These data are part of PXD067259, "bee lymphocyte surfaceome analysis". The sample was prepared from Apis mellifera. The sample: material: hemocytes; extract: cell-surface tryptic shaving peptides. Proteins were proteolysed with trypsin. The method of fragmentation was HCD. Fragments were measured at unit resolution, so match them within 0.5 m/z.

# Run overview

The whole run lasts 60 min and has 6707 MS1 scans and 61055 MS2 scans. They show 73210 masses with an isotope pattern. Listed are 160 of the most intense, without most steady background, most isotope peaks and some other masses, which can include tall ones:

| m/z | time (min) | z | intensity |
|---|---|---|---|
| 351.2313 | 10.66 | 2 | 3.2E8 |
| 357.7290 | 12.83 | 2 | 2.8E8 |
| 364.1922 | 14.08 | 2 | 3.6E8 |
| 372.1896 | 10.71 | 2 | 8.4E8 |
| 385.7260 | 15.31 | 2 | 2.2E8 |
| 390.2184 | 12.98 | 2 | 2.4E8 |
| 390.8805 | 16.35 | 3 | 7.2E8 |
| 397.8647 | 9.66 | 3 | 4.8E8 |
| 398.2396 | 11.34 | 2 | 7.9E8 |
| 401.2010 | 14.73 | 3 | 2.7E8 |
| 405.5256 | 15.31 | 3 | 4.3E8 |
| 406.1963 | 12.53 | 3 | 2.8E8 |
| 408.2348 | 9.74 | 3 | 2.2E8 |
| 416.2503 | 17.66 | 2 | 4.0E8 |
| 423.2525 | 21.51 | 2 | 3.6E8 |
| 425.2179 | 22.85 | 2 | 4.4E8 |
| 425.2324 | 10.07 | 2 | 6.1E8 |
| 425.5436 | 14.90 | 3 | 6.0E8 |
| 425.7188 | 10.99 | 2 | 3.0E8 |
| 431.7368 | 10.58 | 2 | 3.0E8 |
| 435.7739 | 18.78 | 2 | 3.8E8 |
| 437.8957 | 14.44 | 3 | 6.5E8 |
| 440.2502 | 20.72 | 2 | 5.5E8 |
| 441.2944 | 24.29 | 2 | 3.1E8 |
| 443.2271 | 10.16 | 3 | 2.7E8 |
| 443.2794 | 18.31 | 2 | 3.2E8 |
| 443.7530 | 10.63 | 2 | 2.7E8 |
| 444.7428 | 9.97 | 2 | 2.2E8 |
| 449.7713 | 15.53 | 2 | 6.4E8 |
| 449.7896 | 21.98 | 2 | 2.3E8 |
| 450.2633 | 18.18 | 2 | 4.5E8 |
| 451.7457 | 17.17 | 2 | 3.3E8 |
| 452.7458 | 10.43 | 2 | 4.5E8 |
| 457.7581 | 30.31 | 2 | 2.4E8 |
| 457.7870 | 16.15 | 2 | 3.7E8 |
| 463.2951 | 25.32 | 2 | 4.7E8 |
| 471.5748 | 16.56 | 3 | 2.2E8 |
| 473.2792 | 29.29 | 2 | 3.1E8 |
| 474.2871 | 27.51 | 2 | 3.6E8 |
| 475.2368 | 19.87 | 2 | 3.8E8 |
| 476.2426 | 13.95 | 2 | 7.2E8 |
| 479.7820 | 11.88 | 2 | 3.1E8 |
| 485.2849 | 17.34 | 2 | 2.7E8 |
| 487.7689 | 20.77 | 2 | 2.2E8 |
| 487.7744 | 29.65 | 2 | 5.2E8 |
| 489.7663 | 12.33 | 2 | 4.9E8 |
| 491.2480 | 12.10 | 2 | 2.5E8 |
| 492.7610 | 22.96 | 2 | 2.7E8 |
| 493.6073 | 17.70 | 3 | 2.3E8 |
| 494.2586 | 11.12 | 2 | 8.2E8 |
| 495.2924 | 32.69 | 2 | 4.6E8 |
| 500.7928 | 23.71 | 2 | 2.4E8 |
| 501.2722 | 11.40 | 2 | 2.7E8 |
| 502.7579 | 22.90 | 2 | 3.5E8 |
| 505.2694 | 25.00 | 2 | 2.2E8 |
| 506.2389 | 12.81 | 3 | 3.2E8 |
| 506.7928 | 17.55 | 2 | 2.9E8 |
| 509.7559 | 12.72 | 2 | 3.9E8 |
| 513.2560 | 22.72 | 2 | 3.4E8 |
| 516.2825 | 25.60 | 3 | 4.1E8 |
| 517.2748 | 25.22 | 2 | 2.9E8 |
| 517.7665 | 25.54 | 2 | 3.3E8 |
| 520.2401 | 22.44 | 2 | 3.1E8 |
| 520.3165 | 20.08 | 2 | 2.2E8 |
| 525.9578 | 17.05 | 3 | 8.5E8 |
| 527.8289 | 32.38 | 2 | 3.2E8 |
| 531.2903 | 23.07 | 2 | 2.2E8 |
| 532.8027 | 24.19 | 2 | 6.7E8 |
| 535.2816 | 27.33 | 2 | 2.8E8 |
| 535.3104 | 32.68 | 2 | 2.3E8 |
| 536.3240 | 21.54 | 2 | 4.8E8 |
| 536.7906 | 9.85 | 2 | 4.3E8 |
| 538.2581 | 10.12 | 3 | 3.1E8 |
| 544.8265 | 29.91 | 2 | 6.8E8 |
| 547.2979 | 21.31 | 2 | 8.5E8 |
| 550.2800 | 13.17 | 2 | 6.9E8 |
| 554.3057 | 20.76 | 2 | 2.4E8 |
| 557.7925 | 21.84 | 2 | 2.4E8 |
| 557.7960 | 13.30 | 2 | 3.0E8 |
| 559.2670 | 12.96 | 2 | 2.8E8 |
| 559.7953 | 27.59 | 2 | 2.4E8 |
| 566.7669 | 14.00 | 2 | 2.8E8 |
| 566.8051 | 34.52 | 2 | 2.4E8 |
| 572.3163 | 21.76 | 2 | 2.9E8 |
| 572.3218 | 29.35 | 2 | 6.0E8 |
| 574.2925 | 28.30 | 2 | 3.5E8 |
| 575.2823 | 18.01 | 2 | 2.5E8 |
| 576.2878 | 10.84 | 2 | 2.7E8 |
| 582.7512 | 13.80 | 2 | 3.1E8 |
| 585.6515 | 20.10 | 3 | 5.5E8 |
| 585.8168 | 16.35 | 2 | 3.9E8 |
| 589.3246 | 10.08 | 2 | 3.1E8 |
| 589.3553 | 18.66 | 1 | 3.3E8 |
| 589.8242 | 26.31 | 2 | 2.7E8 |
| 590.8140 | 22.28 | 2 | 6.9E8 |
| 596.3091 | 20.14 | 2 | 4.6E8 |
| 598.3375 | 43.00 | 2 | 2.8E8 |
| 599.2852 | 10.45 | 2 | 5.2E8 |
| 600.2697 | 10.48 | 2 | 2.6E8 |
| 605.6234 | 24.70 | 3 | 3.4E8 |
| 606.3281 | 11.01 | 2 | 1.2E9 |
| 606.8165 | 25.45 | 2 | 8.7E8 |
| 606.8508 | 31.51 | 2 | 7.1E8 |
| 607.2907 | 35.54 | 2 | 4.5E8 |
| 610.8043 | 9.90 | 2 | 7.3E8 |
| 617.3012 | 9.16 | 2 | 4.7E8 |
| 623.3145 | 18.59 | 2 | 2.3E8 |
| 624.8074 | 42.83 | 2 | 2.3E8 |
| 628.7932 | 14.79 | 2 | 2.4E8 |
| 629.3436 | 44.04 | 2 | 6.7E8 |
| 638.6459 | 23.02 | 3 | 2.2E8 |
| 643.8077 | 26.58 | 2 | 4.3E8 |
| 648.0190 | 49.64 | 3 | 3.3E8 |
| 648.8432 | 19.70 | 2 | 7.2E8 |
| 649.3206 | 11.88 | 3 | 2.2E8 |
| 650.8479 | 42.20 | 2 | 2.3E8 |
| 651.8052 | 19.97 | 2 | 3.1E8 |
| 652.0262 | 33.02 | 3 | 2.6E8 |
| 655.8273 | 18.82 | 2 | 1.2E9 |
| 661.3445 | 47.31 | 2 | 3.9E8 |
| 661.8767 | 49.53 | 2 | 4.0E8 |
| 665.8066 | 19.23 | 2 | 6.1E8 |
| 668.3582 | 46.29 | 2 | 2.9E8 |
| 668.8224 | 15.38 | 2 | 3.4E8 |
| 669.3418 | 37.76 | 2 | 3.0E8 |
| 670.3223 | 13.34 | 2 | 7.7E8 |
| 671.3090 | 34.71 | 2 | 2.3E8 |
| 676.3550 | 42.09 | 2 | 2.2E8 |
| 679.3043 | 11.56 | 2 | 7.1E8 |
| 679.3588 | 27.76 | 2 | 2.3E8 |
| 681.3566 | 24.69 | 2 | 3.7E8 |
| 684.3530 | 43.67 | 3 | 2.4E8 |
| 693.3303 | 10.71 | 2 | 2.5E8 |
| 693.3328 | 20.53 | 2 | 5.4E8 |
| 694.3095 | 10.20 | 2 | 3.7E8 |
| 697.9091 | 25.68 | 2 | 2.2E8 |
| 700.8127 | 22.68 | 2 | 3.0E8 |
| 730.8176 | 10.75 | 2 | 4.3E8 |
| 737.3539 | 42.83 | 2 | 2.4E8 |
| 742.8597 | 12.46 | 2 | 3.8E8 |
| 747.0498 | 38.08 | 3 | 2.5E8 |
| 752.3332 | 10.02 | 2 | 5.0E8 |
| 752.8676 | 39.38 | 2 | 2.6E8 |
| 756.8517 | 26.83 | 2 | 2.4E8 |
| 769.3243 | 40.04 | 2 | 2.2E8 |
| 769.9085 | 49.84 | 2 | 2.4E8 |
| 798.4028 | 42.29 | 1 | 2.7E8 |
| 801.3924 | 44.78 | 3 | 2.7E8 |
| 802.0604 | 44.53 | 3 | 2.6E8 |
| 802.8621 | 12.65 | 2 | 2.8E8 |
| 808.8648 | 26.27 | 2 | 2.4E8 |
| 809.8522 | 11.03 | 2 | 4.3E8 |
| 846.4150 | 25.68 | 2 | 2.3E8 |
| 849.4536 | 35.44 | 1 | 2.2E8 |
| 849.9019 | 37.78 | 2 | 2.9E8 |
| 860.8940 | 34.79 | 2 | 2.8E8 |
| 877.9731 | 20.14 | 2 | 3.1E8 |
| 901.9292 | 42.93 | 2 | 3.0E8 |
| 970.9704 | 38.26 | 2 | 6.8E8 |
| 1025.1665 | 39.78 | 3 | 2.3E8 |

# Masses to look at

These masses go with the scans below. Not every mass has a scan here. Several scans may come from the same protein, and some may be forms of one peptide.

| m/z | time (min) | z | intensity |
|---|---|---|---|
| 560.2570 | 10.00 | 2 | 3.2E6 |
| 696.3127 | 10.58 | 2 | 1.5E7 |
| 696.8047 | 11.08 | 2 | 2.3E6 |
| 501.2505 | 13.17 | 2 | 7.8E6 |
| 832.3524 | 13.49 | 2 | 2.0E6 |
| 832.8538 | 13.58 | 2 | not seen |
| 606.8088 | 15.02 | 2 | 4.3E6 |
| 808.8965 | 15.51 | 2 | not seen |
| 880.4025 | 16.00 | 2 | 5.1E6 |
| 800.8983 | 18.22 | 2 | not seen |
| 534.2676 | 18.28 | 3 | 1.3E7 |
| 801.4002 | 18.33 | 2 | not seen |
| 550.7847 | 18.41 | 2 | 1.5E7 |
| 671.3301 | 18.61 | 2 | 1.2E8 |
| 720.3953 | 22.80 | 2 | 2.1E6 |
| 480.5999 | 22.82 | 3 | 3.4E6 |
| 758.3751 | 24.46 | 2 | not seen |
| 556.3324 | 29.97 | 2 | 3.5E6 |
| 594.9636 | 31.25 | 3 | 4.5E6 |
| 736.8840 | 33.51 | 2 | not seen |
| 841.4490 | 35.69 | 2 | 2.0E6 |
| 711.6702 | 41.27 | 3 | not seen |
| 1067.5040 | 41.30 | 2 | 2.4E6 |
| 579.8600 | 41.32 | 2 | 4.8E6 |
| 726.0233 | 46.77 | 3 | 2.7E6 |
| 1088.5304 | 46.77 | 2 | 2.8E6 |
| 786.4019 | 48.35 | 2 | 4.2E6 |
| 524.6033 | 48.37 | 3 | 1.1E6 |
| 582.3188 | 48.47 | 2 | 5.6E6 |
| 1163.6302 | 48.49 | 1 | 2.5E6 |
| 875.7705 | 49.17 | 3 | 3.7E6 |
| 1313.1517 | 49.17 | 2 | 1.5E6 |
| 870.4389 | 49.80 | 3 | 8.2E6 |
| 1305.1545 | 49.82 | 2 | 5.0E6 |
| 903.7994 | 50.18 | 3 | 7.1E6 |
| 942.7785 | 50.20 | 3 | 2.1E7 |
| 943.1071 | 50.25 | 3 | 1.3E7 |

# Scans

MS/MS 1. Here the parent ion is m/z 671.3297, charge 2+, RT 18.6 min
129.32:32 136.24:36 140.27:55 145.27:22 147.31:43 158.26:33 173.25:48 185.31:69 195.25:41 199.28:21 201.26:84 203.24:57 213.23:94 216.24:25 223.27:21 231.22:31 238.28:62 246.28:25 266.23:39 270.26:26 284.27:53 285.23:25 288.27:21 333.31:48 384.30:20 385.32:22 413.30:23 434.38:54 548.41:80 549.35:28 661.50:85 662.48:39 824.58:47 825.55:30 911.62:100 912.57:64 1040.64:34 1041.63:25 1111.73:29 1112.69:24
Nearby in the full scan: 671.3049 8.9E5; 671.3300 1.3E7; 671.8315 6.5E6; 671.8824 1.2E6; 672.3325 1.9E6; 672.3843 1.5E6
Interpreted peaks: imm. Y = 136.24, y1 = 147.31, a2 = 203.24, b2-H2O = 213.23, b2 = 231.22, y2 = 246.28, b3-H2O = 284.27, y3 = 333.31, b4-H2O = 413.30, y4 = 434.38, y5 = 548.41, y5 13C = 549.35, y6 = 661.50, y7 = 824.58, y7 13C = 825.55, y8 = 911.62, y8 13C = 912.57, y9 = 1040.64, y9 13C = 1041.63, y10 = 1111.73, y10 13C = 1112.69
Assignment: ETAESYLNTSVK [99%]
Protein: Heat shock protein cognate 5 (408605, A0A7M6ULL9)

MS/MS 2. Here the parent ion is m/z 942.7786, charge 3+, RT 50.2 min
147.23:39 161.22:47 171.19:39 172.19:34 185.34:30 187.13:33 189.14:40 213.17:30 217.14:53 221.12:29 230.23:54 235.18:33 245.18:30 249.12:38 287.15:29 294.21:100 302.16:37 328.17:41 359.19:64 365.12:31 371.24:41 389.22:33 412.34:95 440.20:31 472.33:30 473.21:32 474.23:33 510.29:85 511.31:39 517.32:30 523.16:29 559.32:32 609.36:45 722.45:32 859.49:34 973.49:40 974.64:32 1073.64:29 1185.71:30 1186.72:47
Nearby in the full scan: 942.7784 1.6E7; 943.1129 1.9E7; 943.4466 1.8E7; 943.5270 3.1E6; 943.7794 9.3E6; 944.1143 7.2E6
Interpreted peaks: y1 = 147.23, a2 = 161.22, b2 = 189.14, y2 = 294.21, y4 = 510.29, y4 13C = 511.31, y5 = 609.36, y6 = 722.45, y7 = 859.49, y8 = 973.49, y8 13C = 974.64, y10 = 1185.71
Assignment: STNGDTFLGGEDFDNALVNHLVSEFK [90%]
Protein: Heat shock protein cognate 5 (408605, A0A7M6ULL9)

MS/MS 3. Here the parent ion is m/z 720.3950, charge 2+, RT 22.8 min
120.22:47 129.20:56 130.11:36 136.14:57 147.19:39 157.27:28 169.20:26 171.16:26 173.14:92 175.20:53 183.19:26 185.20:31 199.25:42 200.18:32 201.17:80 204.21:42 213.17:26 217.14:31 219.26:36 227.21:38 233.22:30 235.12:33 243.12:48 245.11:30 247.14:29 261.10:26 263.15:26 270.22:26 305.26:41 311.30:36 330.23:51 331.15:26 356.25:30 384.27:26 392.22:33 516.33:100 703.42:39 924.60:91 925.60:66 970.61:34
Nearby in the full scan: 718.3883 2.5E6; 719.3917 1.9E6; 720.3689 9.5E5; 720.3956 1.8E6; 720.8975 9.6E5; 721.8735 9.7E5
Interpreted peaks: y1-H2O = 129.20, y1 = 147.19, a2 = 173.14, b2-H2O = 183.19, b2 = 201.17, y2 = 204.21, y3 = 305.26, b3 = 330.23, y5 = 516.33, b8 = 924.60, b8 13C = 925.60
Assignment: SLELLRPDPNTGK [99%]
Protein: Splicing factor 3B subunit 3 (LOC550935, A0A7M7MQU9)

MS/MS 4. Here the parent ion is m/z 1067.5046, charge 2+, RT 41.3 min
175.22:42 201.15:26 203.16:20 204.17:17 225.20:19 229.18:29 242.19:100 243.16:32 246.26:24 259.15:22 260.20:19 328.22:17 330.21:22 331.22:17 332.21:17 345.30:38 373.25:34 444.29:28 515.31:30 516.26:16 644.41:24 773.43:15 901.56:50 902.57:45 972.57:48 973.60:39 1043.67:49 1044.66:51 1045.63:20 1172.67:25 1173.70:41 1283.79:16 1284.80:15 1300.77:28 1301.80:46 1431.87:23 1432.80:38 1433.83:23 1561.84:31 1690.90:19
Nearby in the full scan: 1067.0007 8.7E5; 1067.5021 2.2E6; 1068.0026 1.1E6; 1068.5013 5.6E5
Interpreted peaks: y1 = 175.22, b2-NH3 = 225.20, y2-NH3 = 229.18, b2 = 242.19, y2 = 246.26, y3-NH3 = 328.22, y3 or a3 = 345.30, b3 = 373.25, b4 or y4 = 444.29, y5 = 515.31, y6 = 644.41, y7 = 773.43, y9 = 901.56, y10 = 972.57, y11 = 1043.67, y12 = 1172.67, y13 = 1300.77, y14 = 1431.87
Assignment: LQMAEEMQEAAGAEEAVVAR isolated at M+1 [98%]
Protein: Splicing factor 3B subunit 3 (LOC550935, A0A7M7MQU9)

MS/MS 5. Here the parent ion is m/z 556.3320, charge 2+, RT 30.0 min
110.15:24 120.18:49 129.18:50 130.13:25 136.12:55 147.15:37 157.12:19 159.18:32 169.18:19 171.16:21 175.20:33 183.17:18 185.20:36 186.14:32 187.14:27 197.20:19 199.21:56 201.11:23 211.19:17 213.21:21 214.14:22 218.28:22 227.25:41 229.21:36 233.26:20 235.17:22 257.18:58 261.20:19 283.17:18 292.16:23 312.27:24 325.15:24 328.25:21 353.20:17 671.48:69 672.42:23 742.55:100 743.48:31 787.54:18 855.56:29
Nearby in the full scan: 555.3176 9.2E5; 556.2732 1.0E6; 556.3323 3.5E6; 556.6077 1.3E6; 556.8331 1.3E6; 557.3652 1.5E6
Interpreted peaks: b2 = 129.18, y1-H2O = 157.12, y1 = 175.20, a3 = 229.21, b3 = 257.18, b4-NH3 = 353.20, y6 = 671.48, y6 13C = 672.42, y7 = 742.55, y7 13C = 743.48, y8 = 855.56
Assignment: AGQIAGLNVLR [99%]
Protein: Heat shock protein cognate 5 (408605, A0A7M6ULL9)

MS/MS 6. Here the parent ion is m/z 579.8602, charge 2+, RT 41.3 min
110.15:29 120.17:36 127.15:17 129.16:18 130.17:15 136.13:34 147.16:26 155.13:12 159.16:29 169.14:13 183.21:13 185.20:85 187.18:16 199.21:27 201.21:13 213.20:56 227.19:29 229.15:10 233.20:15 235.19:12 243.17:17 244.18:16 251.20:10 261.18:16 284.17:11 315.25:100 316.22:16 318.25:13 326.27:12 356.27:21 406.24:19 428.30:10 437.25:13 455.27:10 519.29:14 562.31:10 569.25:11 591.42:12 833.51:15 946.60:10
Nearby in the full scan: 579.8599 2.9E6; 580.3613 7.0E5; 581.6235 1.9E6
Interpreted peaks: y1-H2O = 129.16, imm. Y = 136.13, y1 = 147.16, a2 = 185.20, y2-NH3 = 201.21, b2 = 213.20, y3 = 315.25, b3 = 326.27, y4 = 428.30, y5 = 591.42, y7 = 833.51, y8 = 946.60
Assignment: IVILEYIPAK [99%]
Protein: Splicing factor 3B subunit 3 (LOC550935, A0A7M7MQU9)

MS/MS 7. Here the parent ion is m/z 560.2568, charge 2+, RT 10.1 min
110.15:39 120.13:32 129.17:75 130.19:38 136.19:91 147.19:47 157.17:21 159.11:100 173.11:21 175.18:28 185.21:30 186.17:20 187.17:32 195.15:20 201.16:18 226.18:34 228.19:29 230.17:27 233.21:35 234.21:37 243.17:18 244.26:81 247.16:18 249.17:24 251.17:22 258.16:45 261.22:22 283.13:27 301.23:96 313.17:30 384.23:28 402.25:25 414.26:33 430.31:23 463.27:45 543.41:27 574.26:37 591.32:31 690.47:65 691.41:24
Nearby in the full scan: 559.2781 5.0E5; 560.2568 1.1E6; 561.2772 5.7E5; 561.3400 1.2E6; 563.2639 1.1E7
Interpreted peaks: y1-H2O = 129.17, y1 = 147.19, imm. W = 159.11, b2 = 173.11, b3-H2O = 226.18, y2 = 234.21, b3 = 244.26, a4 = 402.25, b4 = 430.31, y5 = 463.27, y6 = 591.32, y7 = 690.47, y7 13C = 691.41
Assignment: GDAWVQGGDSK [99%]
Protein: Heat shock protein cognate 5 (408605, A0A7M6ULL9)

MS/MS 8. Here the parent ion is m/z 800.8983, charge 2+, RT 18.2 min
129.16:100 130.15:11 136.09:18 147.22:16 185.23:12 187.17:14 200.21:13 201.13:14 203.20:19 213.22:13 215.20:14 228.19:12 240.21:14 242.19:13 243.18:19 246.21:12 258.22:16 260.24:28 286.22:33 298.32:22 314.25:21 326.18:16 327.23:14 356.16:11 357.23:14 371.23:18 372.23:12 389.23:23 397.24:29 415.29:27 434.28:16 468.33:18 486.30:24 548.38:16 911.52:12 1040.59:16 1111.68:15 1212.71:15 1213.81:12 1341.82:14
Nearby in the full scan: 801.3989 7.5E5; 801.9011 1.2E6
Compared with scan 1, this peptide measures about 259.14 Da heavier. Recurring here: scan 1's y1, y2, y4, y5, y8, y9 and y10.
Interpreted peaks: y1-H2O = 129.16, imm. Y = 136.09, y1 = 147.22, y2-H2O = 228.19, b2-H2O = 242.19, b2-NH3 = 243.18, y2 = 246.21, b2 = 260.24, b3-H2O = 371.23, b3 = 389.23, y4 = 434.28, y5 = 548.38, y8 = 911.52, y9 = 1040.59, y10 = 1111.68, y11 = 1212.71, y11 13C = 1213.81, y12 = 1341.82
Assignment: MKETAESYLNTSVK [99%]
Protein: Heat shock protein cognate 5 (408605, A0A7M6ULL9)

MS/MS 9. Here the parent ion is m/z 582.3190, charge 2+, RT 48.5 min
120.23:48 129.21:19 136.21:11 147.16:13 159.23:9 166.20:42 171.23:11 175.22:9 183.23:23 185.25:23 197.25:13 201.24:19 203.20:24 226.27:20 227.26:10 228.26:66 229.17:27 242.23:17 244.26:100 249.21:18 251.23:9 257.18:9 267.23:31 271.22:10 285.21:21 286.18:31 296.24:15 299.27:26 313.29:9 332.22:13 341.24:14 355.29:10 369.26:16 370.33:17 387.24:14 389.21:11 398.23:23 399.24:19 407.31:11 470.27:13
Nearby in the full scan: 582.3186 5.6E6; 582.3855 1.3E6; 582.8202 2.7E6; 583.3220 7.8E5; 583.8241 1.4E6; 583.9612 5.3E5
Interpreted peaks: imm. F = 120.23, b2 = 129.21, y1 = 166.20, b3 = 228.26, y2-H2O = 249.21, y2 = 267.23, a4 = 313.29, b4 = 341.24, a5 = 370.33, b5 = 398.23, y4-H2O = 407.31
Assignment: GAVIGIDLGTTF [99%]
Protein: Heat shock protein cognate 5 (408605, A0A7M6ULL9)

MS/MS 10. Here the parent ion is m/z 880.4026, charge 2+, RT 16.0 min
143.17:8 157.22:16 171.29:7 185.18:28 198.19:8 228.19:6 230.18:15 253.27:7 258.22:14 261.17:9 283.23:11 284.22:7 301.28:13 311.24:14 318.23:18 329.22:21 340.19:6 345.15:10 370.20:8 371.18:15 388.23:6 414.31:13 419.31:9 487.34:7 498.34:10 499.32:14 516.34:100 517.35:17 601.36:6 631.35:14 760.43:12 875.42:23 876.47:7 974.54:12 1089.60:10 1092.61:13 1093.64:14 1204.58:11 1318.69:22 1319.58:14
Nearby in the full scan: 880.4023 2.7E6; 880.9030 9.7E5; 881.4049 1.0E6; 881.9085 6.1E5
Interpreted peaks: a2 = 157.22, b2 = 185.18, y2 = 261.17, a4 = 301.28, b4-H2O = 311.24, y3 = 318.23, b4 = 329.22, a5 = 414.31, y4 = 419.31, y5-H2O = 498.34, y5-NH3 = 499.32, y5 = 516.34, y5 13C = 517.35, y6 = 631.35, y7 = 760.43, y8 = 875.42, y8 13C = 876.47, y9 = 974.54, y10 = 1089.60, y11 = 1204.58, y12 = 1318.69, y12 13C = 1319.58
Assignment: LASGINDDVDEDPTGNK [99%]
Protein: Splicing factor 3B subunit 3 (LOC550935, A0A7M7MQU9)

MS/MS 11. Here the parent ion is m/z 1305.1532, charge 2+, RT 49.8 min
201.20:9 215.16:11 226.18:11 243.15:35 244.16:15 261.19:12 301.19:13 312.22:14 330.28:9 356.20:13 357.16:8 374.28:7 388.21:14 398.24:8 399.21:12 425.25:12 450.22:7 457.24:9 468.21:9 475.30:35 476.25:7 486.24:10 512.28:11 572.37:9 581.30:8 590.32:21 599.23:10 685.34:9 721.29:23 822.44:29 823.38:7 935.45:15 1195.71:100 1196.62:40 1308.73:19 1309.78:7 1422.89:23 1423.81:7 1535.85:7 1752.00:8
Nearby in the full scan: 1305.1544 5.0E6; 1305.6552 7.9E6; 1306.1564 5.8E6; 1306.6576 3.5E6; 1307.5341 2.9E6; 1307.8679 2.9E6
Interpreted peaks: a2 = 215.16, y2-H2O = 226.18, b2 = 243.15, y2 = 244.16, y3 = 301.19, b3 = 356.20, y4 = 388.21, b4-H2O = 425.25, y5-H2O = 457.24, y5 = 475.30, y5 13C = 476.25, b5-H2O = 512.28, y6-H2O = 572.37, y6 = 590.32, b6-H2O = 599.23, y7 = 721.29, y8 = 822.44, y8 13C = 823.38, y9 = 935.45, y11 = 1195.71, y11 13C = 1196.62, y12 = 1308.73, y12 13C = 1309.78, y13 = 1422.89, y13 13C = 1423.81, y14 = 1535.85, y16 = 1752.00
Assignment: IELSSSLQTDINLPYLTMDSSGPK [99%]
Protein: Heat shock protein cognate 5 (408605, A0A7M6ULL9)

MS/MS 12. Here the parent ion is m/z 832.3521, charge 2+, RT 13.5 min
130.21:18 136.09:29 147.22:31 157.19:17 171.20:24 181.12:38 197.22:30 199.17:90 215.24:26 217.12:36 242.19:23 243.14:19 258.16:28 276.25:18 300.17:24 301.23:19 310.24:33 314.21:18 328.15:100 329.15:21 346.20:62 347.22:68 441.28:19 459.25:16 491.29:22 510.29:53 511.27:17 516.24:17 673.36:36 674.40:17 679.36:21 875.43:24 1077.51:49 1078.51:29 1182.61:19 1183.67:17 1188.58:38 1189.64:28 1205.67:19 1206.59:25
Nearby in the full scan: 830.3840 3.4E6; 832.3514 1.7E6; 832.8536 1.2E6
Interpreted peaks: y1-NH3 = 130.21, imm. Y = 136.09, y1 = 147.22, b2-H2O = 199.17, b2 = 217.12, y2-H2O = 258.16, y2 = 276.25, b3-H2O = 328.15, b3 = 346.20, y3 = 347.22, b4-H2O = 441.28, b4 = 459.25, y4 = 510.29, y4 13C = 511.27, y5 = 673.36, y7 = 875.43, y9 = 1077.51, y9 13C = 1078.51, y10 = 1205.67
Assignment: ESEIQSDSDYYAEK [99%]
Protein: Uncharacterized protein LOC725540 (725540, A0A7M7G844)

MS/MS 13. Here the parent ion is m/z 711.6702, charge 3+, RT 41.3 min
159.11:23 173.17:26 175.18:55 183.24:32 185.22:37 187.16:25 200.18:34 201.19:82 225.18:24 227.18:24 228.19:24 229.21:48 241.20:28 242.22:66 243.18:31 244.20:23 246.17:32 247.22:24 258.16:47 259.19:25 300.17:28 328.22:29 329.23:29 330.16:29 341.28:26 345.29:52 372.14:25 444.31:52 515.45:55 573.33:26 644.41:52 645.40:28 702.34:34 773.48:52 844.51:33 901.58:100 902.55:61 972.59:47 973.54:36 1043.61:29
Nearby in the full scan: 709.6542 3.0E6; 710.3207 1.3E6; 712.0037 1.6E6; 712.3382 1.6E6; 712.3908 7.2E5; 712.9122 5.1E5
Interpreted peaks: y3 2+ = 173.17, y1 = 175.18, b3 2+ = 187.16, b2-NH3 = 225.18, y2-NH3 = 229.21, b2 = 242.22, y2 = 246.17, y3-NH3 = 328.22, y3 = 345.29, y4 or b4 = 444.31, y5 = 515.45, b5 = 573.33, y6 = 644.41, b6 = 702.34, y7 = 773.48, y8 = 844.51, y9 = 901.58, y9 13C = 902.55, y10 = 972.59, y10 13C = 973.54, y11 = 1043.61
Assignment: LQMAEEMQEAAGAEEAVVAR [99%]
Protein: Splicing factor 3B subunit 3 (LOC550935, A0A7M7MQU9)

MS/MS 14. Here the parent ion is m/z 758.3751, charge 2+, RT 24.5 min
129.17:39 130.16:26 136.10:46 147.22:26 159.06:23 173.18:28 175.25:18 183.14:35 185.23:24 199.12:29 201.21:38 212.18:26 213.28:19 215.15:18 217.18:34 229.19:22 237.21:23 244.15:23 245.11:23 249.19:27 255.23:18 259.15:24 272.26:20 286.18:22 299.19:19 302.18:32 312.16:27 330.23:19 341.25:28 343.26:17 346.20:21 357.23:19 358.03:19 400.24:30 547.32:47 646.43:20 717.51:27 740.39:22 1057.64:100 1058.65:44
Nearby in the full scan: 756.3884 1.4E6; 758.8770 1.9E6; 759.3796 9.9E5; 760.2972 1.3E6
Interpreted peaks: a2 = 173.18, y1 = 175.25, b2-H2O = 183.14, b2 = 201.21, y2-NH3 = 255.23, y2 = 272.26, a3 = 302.18, b3-H2O = 312.16, b3 = 330.23, y3 = 343.26, y4 = 400.24, y5 = 547.32, y6 = 646.43, y7 = 717.51, y10 = 1057.64, y10 13C = 1058.65
Assignment: LSEEPNEAVFGAPR [99%]
Protein: Splicing factor 3B subunit 3 (LOC550935, A0A7M7MQU9)

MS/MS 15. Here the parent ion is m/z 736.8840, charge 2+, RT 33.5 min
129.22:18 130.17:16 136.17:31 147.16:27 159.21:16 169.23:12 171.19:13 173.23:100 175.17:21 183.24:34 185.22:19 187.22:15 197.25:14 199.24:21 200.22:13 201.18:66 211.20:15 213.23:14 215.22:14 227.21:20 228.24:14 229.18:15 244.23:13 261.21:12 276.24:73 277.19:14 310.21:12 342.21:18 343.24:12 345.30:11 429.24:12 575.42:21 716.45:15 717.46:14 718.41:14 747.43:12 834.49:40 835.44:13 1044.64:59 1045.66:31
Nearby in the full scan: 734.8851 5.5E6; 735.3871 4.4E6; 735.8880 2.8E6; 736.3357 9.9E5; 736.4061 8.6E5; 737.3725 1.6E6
Interpreted peaks: a2 = 173.23, y1 = 175.17, b2-H2O = 183.24, b2 = 201.18, y2 = 276.24, b4 = 429.24, y5 = 575.42, y7 = 747.43, y8 = 834.49, y8 13C = 835.44, y10 = 1044.64, y10 13C = 1045.66
Assignment: TVLDPISGDLADTR [99%]
Protein: Splicing factor 3B subunit 3 (LOC550935, A0A7M7MQU9)

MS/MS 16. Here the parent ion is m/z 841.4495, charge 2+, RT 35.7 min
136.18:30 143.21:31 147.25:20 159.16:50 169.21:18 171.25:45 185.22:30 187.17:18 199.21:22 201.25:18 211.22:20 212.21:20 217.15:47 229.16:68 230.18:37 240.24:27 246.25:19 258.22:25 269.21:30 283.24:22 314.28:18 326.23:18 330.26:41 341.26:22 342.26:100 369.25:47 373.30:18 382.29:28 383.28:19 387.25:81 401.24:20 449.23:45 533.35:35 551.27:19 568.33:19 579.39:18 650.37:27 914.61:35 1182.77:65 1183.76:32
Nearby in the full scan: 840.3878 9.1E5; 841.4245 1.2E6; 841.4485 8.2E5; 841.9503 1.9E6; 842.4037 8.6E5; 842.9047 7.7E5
Interpreted peaks: a2 = 143.21, y1 = 147.25, imm. W = 159.16, b2 = 171.25, b3-H2O = 240.24, y2 = 246.25, b3 = 258.22, y3-NH3 = 330.26, b4-H2O = 369.25, b4 = 387.25, y4 = 533.35, b6-H2O = 579.39, y8 = 914.61, y11 = 1182.77, y11 13C = 1183.76
Assignment: AVSELPGNPNAVWTVK [99%]
Protein: Splicing factor 3B subunit 3 (LOC550935, A0A7M7MQU9)

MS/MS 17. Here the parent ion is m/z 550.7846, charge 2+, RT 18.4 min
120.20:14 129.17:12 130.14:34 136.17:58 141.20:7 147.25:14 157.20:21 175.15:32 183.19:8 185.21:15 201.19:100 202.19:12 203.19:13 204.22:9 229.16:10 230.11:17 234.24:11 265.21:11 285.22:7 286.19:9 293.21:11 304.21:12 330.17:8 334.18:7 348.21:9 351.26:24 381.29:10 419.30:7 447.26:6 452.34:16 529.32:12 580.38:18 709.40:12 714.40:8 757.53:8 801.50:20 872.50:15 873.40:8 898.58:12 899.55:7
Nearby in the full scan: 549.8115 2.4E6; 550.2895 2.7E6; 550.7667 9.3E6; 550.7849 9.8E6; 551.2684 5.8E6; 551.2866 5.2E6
Interpreted peaks: imm. F = 120.20, y1-H2O = 129.17, y1-NH3 = 130.14, imm. Y = 136.17, y1 = 147.25, a2 = 175.15, b2-H2O = 185.21, b2 = 203.19, y2 = 234.24, y3 = 381.29, y4 = 452.34, y6 = 714.40, y7 = 801.50, y8 = 898.58, y8 13C = 899.55
Assignment: TTPSYVAFSK [99%]
Protein: Heat shock protein cognate 5 (408605, A0A7M6ULL9)

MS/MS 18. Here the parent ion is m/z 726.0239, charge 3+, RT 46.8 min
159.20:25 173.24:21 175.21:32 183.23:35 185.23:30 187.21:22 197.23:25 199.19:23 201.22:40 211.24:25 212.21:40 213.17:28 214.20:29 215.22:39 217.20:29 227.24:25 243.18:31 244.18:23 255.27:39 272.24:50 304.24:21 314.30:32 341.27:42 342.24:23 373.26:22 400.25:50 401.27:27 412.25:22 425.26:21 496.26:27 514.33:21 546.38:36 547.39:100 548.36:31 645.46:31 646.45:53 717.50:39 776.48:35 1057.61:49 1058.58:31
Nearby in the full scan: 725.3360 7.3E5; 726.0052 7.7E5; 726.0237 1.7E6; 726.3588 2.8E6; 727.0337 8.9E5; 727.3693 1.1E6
Compared with scan 14, this peptide measures about 660.31 Da heavier. The peaks in common include scan 14's y1, y2, y4, y5, y6, y7 and y10.
Interpreted peaks: y1 = 175.21, a2 = 215.22, b2 = 243.18, y2-NH3 = 255.27, y2 = 272.24, b3 = 314.30, y4 = 400.25, b4-H2O = 425.26, b5-H2O = 496.26, b5 = 514.33, y5 = 547.39, y5 13C = 548.36, y6 = 646.45, y7 = 717.50, y10 = 1057.61, y10 13C = 1058.58
Assignment: ELAEAFLSEEPNEAVFGAPR [99%]
Protein: Splicing factor 3B subunit 3 (LOC550935, A0A7M7MQU9)

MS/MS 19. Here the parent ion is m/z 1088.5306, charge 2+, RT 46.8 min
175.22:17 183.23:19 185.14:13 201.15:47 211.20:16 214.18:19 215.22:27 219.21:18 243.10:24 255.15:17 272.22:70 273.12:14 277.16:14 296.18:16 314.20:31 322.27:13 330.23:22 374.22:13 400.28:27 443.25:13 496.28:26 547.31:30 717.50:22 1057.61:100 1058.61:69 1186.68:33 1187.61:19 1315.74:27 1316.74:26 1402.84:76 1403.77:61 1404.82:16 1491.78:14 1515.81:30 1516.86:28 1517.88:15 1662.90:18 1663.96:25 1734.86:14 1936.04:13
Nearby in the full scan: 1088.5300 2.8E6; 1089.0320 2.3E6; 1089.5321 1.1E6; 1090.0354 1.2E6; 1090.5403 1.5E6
Same neutral mass as scan 18, in a different charge state and at about the same time. Recurring here: that scan's b2, b3, y1, y2, y4, y5, y7 and y10.
Interpreted peaks: y1 = 175.22, a2 = 215.22, b2 = 243.10, y2-NH3 = 255.15, y2 = 272.22, b3-H2O = 296.18, b3 = 314.20, y4 = 400.28, b4 = 443.25, b5-H2O = 496.28, y5 = 547.31, y7 = 717.50, y10 = 1057.61, y10 13C = 1058.61, y11 = 1186.68, y11 13C = 1187.61, y12 = 1315.74, y12 13C = 1316.74, y13 = 1402.84, y13 13C = 1403.77, y14 = 1515.81, y14 13C = 1516.86, y15 = 1662.90
Assignment: ELAEAFLSEEPNEAVFGAPR [99%]
Protein: Splicing factor 3B subunit 3 (LOC550935, A0A7M7MQU9)

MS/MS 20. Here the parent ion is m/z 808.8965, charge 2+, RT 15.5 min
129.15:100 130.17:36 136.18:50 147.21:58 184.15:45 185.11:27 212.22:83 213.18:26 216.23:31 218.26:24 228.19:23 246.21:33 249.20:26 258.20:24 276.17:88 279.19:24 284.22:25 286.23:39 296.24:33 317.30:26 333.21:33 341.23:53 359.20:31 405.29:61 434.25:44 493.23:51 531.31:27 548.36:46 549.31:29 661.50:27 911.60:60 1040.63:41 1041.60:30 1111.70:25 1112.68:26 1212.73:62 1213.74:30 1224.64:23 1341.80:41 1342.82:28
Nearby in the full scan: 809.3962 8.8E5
Compared with scan 8, this peptide measures about 16.00 Da heavier. Recurring here: scan 8's y2, y4, y5, y8, y9, y10, y11 and y12. Moved by the same mass: scan 8's b2 to 276.17, b3 to 405.29.
Interpreted peaks: y1-H2O = 129.15, imm. Y = 136.18, y1 = 147.21, y2-H2O = 228.19, y2 = 246.21, b2-H2O = 258.20, b2 = 276.17, y3 = 333.21, b3 = 405.29, y4 = 434.25, y5-NH3 = 531.31, y5 = 548.36, y6 = 661.50, y8 = 911.60, y9 = 1040.63, y9 13C = 1041.60, y10 = 1111.70, y11 = 1212.73, y11 13C = 1213.74, y12 = 1341.80, y12 13C = 1342.82
Assignment: M(ox)KETAESYLNTSVK [99%]
Protein: Heat shock protein cognate 5 (408605, A0A7M6ULL9)

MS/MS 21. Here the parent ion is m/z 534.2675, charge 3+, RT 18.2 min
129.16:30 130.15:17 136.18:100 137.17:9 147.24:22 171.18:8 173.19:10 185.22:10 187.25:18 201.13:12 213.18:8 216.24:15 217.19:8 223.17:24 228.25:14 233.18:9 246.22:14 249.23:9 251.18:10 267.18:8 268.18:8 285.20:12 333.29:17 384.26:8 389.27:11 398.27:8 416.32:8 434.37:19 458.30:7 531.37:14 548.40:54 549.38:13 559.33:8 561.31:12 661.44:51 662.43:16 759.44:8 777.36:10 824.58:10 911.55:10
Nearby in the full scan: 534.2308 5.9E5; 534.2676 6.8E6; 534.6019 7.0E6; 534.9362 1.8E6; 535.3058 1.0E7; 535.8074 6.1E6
The same neutral mass as scan 8, at another charge and at about the same time. Recurring here: scan 8's y1, y2, y4, y5 and y8.
Interpreted peaks: y1-H2O = 129.16, imm. Y = 136.18, y1 = 147.24, y2-H2O = 228.25, y2 = 246.22, y3 = 333.29, b3 or b7 2+ = 389.27, y4-H2O = 416.32, y4 = 434.37, y5-NH3 = 531.37, y5 = 548.40, y5 13C = 549.38, b5 = 561.31, y6 = 661.44, y6 13C = 662.43, b7-H2O = 759.44, b7 = 777.36, y7 = 824.58, y8 = 911.55
Assignment: MKETAESYLNTSVK [99%]
Protein: Heat shock protein cognate 5 (408605, A0A7M6ULL9)

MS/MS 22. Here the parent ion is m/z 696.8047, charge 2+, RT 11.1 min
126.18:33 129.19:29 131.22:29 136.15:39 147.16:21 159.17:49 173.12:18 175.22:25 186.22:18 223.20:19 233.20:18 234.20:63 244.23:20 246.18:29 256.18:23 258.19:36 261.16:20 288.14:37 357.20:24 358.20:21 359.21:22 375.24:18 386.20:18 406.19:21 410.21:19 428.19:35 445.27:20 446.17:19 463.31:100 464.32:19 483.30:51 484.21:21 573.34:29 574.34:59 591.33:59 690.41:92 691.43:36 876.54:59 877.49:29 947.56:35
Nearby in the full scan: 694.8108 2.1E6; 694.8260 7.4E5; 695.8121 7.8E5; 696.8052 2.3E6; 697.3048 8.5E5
Against scan 7, this peptide measures about 273.10 Da heavier. Shared peaks include that scan's y1, y2, y5, y6 and y7.
Interpreted peaks: y1-H2O = 129.19, a2 = 131.22, y1 = 147.16, y2 = 234.20, a3 = 246.18, b3-H2O = 256.18, y4 = 406.19, b5-H2O = 428.19, y5-H2O = 445.27, y5 = 463.31, y5 13C = 464.32, y6-H2O = 573.34, y6-NH3 = 574.34, y6 = 591.33, y7 = 690.41, y7 13C = 691.43, y8 = 876.54, y8 13C = 877.49, y9 = 947.56
Assignment: ASN(deam)GDAWVQGGDSK [98%]
Protein: Heat shock protein cognate 5 (408605, A0A7M6ULL9)

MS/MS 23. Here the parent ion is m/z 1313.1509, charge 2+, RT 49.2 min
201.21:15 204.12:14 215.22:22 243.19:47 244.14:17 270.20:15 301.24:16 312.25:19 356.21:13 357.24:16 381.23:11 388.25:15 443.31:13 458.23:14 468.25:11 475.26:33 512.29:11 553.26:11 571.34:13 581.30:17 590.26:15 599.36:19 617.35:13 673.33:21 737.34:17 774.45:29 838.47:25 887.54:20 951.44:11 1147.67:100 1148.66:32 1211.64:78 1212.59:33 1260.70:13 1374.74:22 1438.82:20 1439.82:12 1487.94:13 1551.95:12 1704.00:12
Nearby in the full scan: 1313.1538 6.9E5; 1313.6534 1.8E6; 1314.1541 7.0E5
Compared with scan 11, this peptide measures about 16.00 Da heavier. The peaks in common include scan 11's b2, b3, y3, y4, y5 and y6. Shifted by that mass: that scan's y7 to 737.34, y8 to 838.47, y9 to 951.44, y11 to 1211.64, y13 to 1438.82.
Interpreted peaks: a2 = 215.22, b2 = 243.19, y3 = 301.24, b3 = 356.21, y4 = 388.25, b4 = 443.31, y5-NH3 = 458.23, y5 = 475.26, b5-H2O = 512.29, y6 = 590.26, b6-H2O = 599.36, b6 = 617.35, y7 = 737.34, y8 = 838.47, y9 = 951.44, y11 = 1211.64, y11 13C = 1212.59, y13 = 1438.82, y13 13C = 1439.82, y14 = 1551.95
Assignment: IELSSSLQTDINLPYLTM(ox)DSSGPK [99%]
Protein: Heat shock protein cognate 5 (408605, A0A7M6ULL9)

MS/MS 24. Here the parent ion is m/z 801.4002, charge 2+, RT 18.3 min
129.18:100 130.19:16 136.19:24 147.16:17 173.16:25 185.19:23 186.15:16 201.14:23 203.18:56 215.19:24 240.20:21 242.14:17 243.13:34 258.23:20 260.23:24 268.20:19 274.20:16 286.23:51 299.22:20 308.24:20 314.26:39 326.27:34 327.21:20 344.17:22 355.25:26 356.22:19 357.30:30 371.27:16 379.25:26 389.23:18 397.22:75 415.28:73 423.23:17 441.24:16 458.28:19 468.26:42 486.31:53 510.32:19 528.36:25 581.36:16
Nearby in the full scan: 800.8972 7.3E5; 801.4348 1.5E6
Interpreted peaks: y1-H2O = 129.18, imm. Y = 136.19, y1 = 147.16, b2-H2O = 242.14, b2-NH3 = 243.13, b2 = 260.23, b3-H2O = 371.27, b3 = 389.23
Assignment: MKETAESYLNTSVK isolated at M+1 [35%]
Protein: Heat shock protein cognate 5 (408605, A0A7M6ULL9), if the peptide is right

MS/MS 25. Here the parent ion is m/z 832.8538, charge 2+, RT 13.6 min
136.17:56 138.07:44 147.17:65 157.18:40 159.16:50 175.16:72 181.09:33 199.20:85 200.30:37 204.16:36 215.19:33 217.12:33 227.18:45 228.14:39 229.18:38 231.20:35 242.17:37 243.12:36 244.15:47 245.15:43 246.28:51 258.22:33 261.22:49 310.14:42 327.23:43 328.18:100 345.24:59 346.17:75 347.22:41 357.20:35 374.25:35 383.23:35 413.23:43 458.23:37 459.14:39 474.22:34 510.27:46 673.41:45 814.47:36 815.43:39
Interpreted peaks: imm. Y = 136.17, y1 = 147.17, b2 = 217.12, b3-H2O = 328.18, b3 = 346.17, b4 = 459.14, y4 = 510.27, y5 = 673.41
Assignment: ESEIQSDSDYYAEK isolated at M+1 [99%]
Protein: Uncharacterized protein LOC725540 (725540, A0A7M7G844)

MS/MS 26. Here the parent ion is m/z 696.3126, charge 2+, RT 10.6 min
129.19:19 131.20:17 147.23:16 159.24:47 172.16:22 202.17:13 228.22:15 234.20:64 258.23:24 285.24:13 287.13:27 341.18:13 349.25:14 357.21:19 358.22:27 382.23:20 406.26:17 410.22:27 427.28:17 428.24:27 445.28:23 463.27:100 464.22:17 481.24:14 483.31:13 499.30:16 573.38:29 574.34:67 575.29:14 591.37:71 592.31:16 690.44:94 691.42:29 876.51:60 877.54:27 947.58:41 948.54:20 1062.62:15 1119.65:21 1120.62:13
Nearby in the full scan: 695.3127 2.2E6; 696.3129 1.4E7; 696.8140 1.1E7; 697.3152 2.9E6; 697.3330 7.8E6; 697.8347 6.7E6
Against scan 22, the neutral mass is about 0.98 Da lighter. The peaks in common include scan 22's y1, y2, y4, y5, y6, y7, y8 and y9.
Interpreted peaks: y1-H2O = 129.19, a2 = 131.20, y1 = 147.23, y2 = 234.20, y3 = 349.25, y4 = 406.26, b5-H2O = 427.28, b5-NH3 = 428.24, b5 = 445.28, y5 = 463.27, y5 13C = 464.22, b6-NH3 = 499.30, y6-H2O = 573.38, y6-NH3 = 574.34, y6-NH3 13C = 575.29, y6 = 591.37, y6 13C = 592.31, y7 = 690.44, y7 13C = 691.42, y8 = 876.51, y8 13C = 877.54, y9 = 947.58, y9 13C = 948.54, y10 = 1062.62, y11 = 1119.65, y11 13C = 1120.62
Assignment: ASNGDAWVQGGDSK [99%]
Protein: Heat shock protein cognate 5 (408605, A0A7M6ULL9)

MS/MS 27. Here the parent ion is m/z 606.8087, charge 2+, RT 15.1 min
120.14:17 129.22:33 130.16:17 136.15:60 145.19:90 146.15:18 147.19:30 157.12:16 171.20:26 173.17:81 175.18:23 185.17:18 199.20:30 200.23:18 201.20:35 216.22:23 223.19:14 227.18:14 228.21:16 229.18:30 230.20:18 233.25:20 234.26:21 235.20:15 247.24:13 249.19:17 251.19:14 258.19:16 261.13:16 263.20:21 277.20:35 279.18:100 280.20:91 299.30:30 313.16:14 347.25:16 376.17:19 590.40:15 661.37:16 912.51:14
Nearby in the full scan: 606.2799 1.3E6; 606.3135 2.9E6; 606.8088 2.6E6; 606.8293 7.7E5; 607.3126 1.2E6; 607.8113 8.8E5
Interpreted peaks: y1-H2O = 129.22, imm. Y = 136.15, a2 = 145.19, y1 = 147.19, b2 = 173.17, y2-H2O = 228.21, y2-NH3 = 229.18, y6 = 661.37
Assignment: TAESYLNTSVK [50%]
Protein: Heat shock protein cognate 5 (408605, A0A7M6ULL9), if the peptide is right

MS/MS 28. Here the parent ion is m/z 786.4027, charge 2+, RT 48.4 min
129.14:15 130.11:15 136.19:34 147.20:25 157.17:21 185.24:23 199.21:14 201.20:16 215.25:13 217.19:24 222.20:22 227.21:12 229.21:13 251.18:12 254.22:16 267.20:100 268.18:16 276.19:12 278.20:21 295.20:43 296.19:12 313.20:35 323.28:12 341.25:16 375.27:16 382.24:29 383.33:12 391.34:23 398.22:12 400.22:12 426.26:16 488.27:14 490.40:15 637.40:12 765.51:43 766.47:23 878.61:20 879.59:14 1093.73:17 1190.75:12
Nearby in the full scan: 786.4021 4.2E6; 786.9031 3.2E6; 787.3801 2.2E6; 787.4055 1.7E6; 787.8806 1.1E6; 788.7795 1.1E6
Interpreted peaks: y1-H2O = 129.14, y1-NH3 = 130.11, imm. Y = 136.19, y1 = 147.20, a2 = 267.20, y2 = 278.20, b2 = 295.20, b3 = 382.24, y3 = 391.34, y4 = 490.40, y5 = 637.40, y7 = 765.51, y7 13C = 766.47, y8 = 878.61, y8 13C = 879.59, y10 = 1093.73, y11 = 1190.75
Assignment: MYSPSQIGAFVLMK [99%]
Protein: Heat shock protein cognate 5 (408605, A0A7M6ULL9)

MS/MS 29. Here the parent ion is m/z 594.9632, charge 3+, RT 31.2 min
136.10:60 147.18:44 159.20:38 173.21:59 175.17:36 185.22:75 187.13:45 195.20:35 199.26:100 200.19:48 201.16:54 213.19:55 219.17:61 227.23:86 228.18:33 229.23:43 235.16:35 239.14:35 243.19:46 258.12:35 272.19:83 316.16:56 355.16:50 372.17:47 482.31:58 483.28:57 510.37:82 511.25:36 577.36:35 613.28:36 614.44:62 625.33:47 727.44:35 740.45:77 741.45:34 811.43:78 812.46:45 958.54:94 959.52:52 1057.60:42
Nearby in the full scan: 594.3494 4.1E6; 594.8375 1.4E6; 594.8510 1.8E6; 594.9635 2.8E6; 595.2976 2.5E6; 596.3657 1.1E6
Interpreted peaks: y1 = 175.17, b2 = 258.12, y2 = 272.19, b3 = 372.17, y4 = 510.37, y4 13C = 511.25, b5 = 613.28, y5 = 625.33, y6 = 740.45, y6 13C = 741.45, y7 = 811.43, y7 13C = 812.46, y8 = 958.54, y8 13C = 959.52, y9 = 1057.60
Assignment: QENQLIVFADDTHPR [99%]
Protein: Splicing factor 3B subunit 3 (LOC550935, A0A7M7MQU9)

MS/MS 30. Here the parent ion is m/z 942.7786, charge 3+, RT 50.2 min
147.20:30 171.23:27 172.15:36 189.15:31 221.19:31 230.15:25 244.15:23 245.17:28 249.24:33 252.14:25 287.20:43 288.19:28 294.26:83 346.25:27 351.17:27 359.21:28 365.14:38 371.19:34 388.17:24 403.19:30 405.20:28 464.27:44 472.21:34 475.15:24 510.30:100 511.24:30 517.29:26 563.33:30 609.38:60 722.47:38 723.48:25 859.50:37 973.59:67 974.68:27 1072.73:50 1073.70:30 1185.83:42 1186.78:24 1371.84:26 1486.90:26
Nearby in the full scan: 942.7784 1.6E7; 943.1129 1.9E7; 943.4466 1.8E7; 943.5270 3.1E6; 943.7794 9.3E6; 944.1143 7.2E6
Same precursor as scan 2 and at about the same time. Recurring here: scan 2's y1, y2, y4, y5, y6, y7, y8 and y10.
Interpreted peaks: y1 = 147.20, b2-H2O = 171.23, b2 = 189.15, y2 = 294.26, y3-H2O = 405.20, b5 = 475.15, y4 = 510.30, y4 13C = 511.24, y5 = 609.38, y6 = 722.47, y7 = 859.50, y8 = 973.59, y8 13C = 974.68, y9 = 1072.73, y9 13C = 1073.70, y10 = 1185.83, y10 13C = 1186.78
Assignment: STNGDTFLGGEDFDNALVNHLVSEFK [90%]
Protein: Heat shock protein cognate 5 (408605, A0A7M6ULL9)

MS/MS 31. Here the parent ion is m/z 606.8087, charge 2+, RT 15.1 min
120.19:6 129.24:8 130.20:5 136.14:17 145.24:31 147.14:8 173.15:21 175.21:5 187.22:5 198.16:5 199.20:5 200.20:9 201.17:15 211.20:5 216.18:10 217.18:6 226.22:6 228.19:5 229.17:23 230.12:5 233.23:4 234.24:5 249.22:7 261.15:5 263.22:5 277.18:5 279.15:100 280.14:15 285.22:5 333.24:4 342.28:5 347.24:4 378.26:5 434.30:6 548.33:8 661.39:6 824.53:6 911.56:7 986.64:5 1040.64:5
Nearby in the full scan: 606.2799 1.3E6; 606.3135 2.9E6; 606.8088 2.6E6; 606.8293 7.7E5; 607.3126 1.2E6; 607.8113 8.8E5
Against scan 1, this peptide measures about 129.04 Da lighter. Shared peaks include that scan's y1, y3, y4, y5, y6, y7, y8 and y9.
Interpreted peaks: y1-H2O = 129.24, imm. Y = 136.14, a2 = 145.24, y1 = 147.14, b2 = 173.15, y2-H2O = 228.19, y2-NH3 = 229.17, y3 = 333.24, y4 = 434.30, y5 = 548.33, y6 = 661.39, y7 = 824.53, y8 = 911.56, y9 = 1040.64
Assignment: TAESYLNTSVK [99%]
Protein: Heat shock protein cognate 5 (408605, A0A7M6ULL9)

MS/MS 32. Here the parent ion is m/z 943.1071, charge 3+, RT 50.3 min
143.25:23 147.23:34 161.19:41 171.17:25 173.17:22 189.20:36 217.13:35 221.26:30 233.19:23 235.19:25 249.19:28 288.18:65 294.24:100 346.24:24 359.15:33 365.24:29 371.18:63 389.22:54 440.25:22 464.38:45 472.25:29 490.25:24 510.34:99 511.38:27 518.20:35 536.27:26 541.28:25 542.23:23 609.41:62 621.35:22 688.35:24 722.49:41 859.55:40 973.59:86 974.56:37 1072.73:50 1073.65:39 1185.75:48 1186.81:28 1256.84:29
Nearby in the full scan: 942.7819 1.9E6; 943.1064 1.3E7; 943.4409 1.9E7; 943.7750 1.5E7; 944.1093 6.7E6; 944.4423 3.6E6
Against scan 2, the neutral mass is about 0.99 Da heavier. Shared peaks include that scan's y1, y2, y4, y5, y6, y7, y8 and y10.
Interpreted peaks: y1 = 147.23, a2 = 161.19, b2-H2O = 171.17, b2 = 189.20, y2 = 294.24, y4 = 510.34, y4 13C = 511.38, y5 = 609.41, y6 = 722.49, y7 = 859.55, y8 = 973.59, y8 13C = 974.56, y9 = 1072.73, y9 13C = 1073.65, y10 = 1185.75, y10 13C = 1186.81, y11 = 1256.84
Assignment: STN(deam)GDTFLGGEDFDNALVNHLVSEFK [65%] or STNGDTFLGGEDFDN(deam)ALVNHLVSEFK [10%] or STNGDTFLGGEDFDNALVN(deam)HLVSEFK [10%]
The doubt is over which residue is modified.
Protein: Heat shock protein cognate 5 (408605, A0A7M6ULL9)

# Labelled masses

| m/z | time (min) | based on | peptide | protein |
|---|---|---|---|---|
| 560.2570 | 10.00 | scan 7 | GDAWVQGGDSK | Heat shock protein cognate 5 (A0A7M6ULL9) |
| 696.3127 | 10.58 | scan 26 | ASNGDAWVQGGDSK | Heat shock protein cognate 5 (A0A7M6ULL9) |
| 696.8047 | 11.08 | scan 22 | ASN(deam)GDAWVQGGDSK | Heat shock protein cognate 5 (A0A7M6ULL9) |
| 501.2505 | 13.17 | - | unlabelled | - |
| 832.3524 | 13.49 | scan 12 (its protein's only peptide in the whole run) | ESEIQSDSDYYAEK | Uncharacterized protein LOC725540 (A0A7M7G844) (rests on one peptide) |
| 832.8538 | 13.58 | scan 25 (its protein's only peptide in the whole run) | ESEIQSDSDYYAEK isolated at M+1 | Uncharacterized protein LOC725540 (A0A7M7G844) (rests on one peptide) |
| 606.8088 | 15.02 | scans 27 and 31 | TAESYLNTSVK | Heat shock protein cognate 5 (A0A7M6ULL9) |
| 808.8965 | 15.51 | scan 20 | M(ox)KETAESYLNTSVK | Heat shock protein cognate 5 (A0A7M6ULL9) |
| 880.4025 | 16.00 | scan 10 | LASGINDDVDEDPTGNK | Splicing factor 3B subunit 3 (A0A7M7MQU9) |
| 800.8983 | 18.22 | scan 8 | MKETAESYLNTSVK | Heat shock protein cognate 5 (A0A7M6ULL9) |
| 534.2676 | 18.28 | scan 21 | MKETAESYLNTSVK | Heat shock protein cognate 5 (A0A7M6ULL9) |
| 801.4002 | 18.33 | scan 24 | MKETAESYLNTSVK isolated at M+1 (only a guess) | Heat shock protein cognate 5 (A0A7M6ULL9), if the peptide is right |
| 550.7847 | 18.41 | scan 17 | TTPSYVAFSK | Heat shock protein cognate 5 (A0A7M6ULL9) |
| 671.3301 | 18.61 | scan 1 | ETAESYLNTSVK | Heat shock protein cognate 5 (A0A7M6ULL9) |
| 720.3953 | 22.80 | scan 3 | SLELLRPDPNTGK | Splicing factor 3B subunit 3 (A0A7M7MQU9) |
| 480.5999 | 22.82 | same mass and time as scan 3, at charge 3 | SLELLRPDPNTGK | Splicing factor 3B subunit 3 (A0A7M7MQU9) |
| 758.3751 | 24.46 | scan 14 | LSEEPNEAVFGAPR | Splicing factor 3B subunit 3 (A0A7M7MQU9) |
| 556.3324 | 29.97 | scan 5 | AGQIAGLNVLR | Heat shock protein cognate 5 (A0A7M6ULL9) |
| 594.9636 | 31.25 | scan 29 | QENQLIVFADDTHPR | Splicing factor 3B subunit 3 (A0A7M7MQU9) |
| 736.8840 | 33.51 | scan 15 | TVLDPISGDLADTR | Splicing factor 3B subunit 3 (A0A7M7MQU9) |
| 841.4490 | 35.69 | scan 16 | AVSELPGNPNAVWTVK | Splicing factor 3B subunit 3 (A0A7M7MQU9) |
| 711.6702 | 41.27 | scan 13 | LQMAEEMQEAAGAEEAVVAR | Splicing factor 3B subunit 3 (A0A7M7MQU9) |
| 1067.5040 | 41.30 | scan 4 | LQMAEEMQEAAGAEEAVVAR isolated at M+1 | Splicing factor 3B subunit 3 (A0A7M7MQU9) |
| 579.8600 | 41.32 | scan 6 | IVILEYIPAK | Splicing factor 3B subunit 3 (A0A7M7MQU9) |
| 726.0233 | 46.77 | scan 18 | ELAEAFLSEEPNEAVFGAPR | Splicing factor 3B subunit 3 (A0A7M7MQU9) |
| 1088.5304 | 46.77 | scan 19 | ELAEAFLSEEPNEAVFGAPR | Splicing factor 3B subunit 3 (A0A7M7MQU9) |
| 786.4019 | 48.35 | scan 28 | MYSPSQIGAFVLMK | Heat shock protein cognate 5 (A0A7M6ULL9) |
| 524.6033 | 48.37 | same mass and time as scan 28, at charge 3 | MYSPSQIGAFVLMK | Heat shock protein cognate 5 (A0A7M6ULL9) |
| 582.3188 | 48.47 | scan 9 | GAVIGIDLGTTF | Heat shock protein cognate 5 (A0A7M6ULL9) |
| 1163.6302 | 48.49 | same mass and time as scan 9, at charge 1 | GAVIGIDLGTTF | Heat shock protein cognate 5 (A0A7M6ULL9) |
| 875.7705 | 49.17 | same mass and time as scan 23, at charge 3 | IELSSSLQTDINLPYLTM(ox)DSSGPK | Heat shock protein cognate 5 (A0A7M6ULL9) |
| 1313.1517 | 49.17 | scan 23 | IELSSSLQTDINLPYLTM(ox)DSSGPK | Heat shock protein cognate 5 (A0A7M6ULL9) |
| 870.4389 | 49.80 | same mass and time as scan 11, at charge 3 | IELSSSLQTDINLPYLTMDSSGPK | Heat shock protein cognate 5 (A0A7M6ULL9) |
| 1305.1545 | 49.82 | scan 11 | IELSSSLQTDINLPYLTMDSSGPK | Heat shock protein cognate 5 (A0A7M6ULL9) |
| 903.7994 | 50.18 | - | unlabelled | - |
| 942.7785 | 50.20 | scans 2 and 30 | STNGDTFLGGEDFDNALVNHLVSEFK | Heat shock protein cognate 5 (A0A7M6ULL9) |
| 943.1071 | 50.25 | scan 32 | STN(deam)GDTFLGGEDFDNALVNHLVSEFK (site uncertain) | Heat shock protein cognate 5 (A0A7M6ULL9) |

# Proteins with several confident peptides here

- Scans 1, 2, 5, 7, 8, 9, 11, 17, 20, 21, 22, 23, 26, 28, 30, 31 and 32: 11 peptides of Heat shock protein cognate 5 (408605, A0A7M6ULL9). These scans cover residues 58-69, 91-100, 152-193, 214-224, 272-297 and 323-346 of its 687 residues. Scans 24 and 27 may belong here too.
- Scans 3, 4, 6, 10, 13, 14, 15, 16, 18, 19 and 29: 9 peptides of Splicing factor 3B subunit 3 (LOC550935, A0A7M7MQU9). These scans cover residues 37-49, 87-96, 448-463, 677-690, 817-856, 1017-1031 and 1058-1074 of its 1217 residues.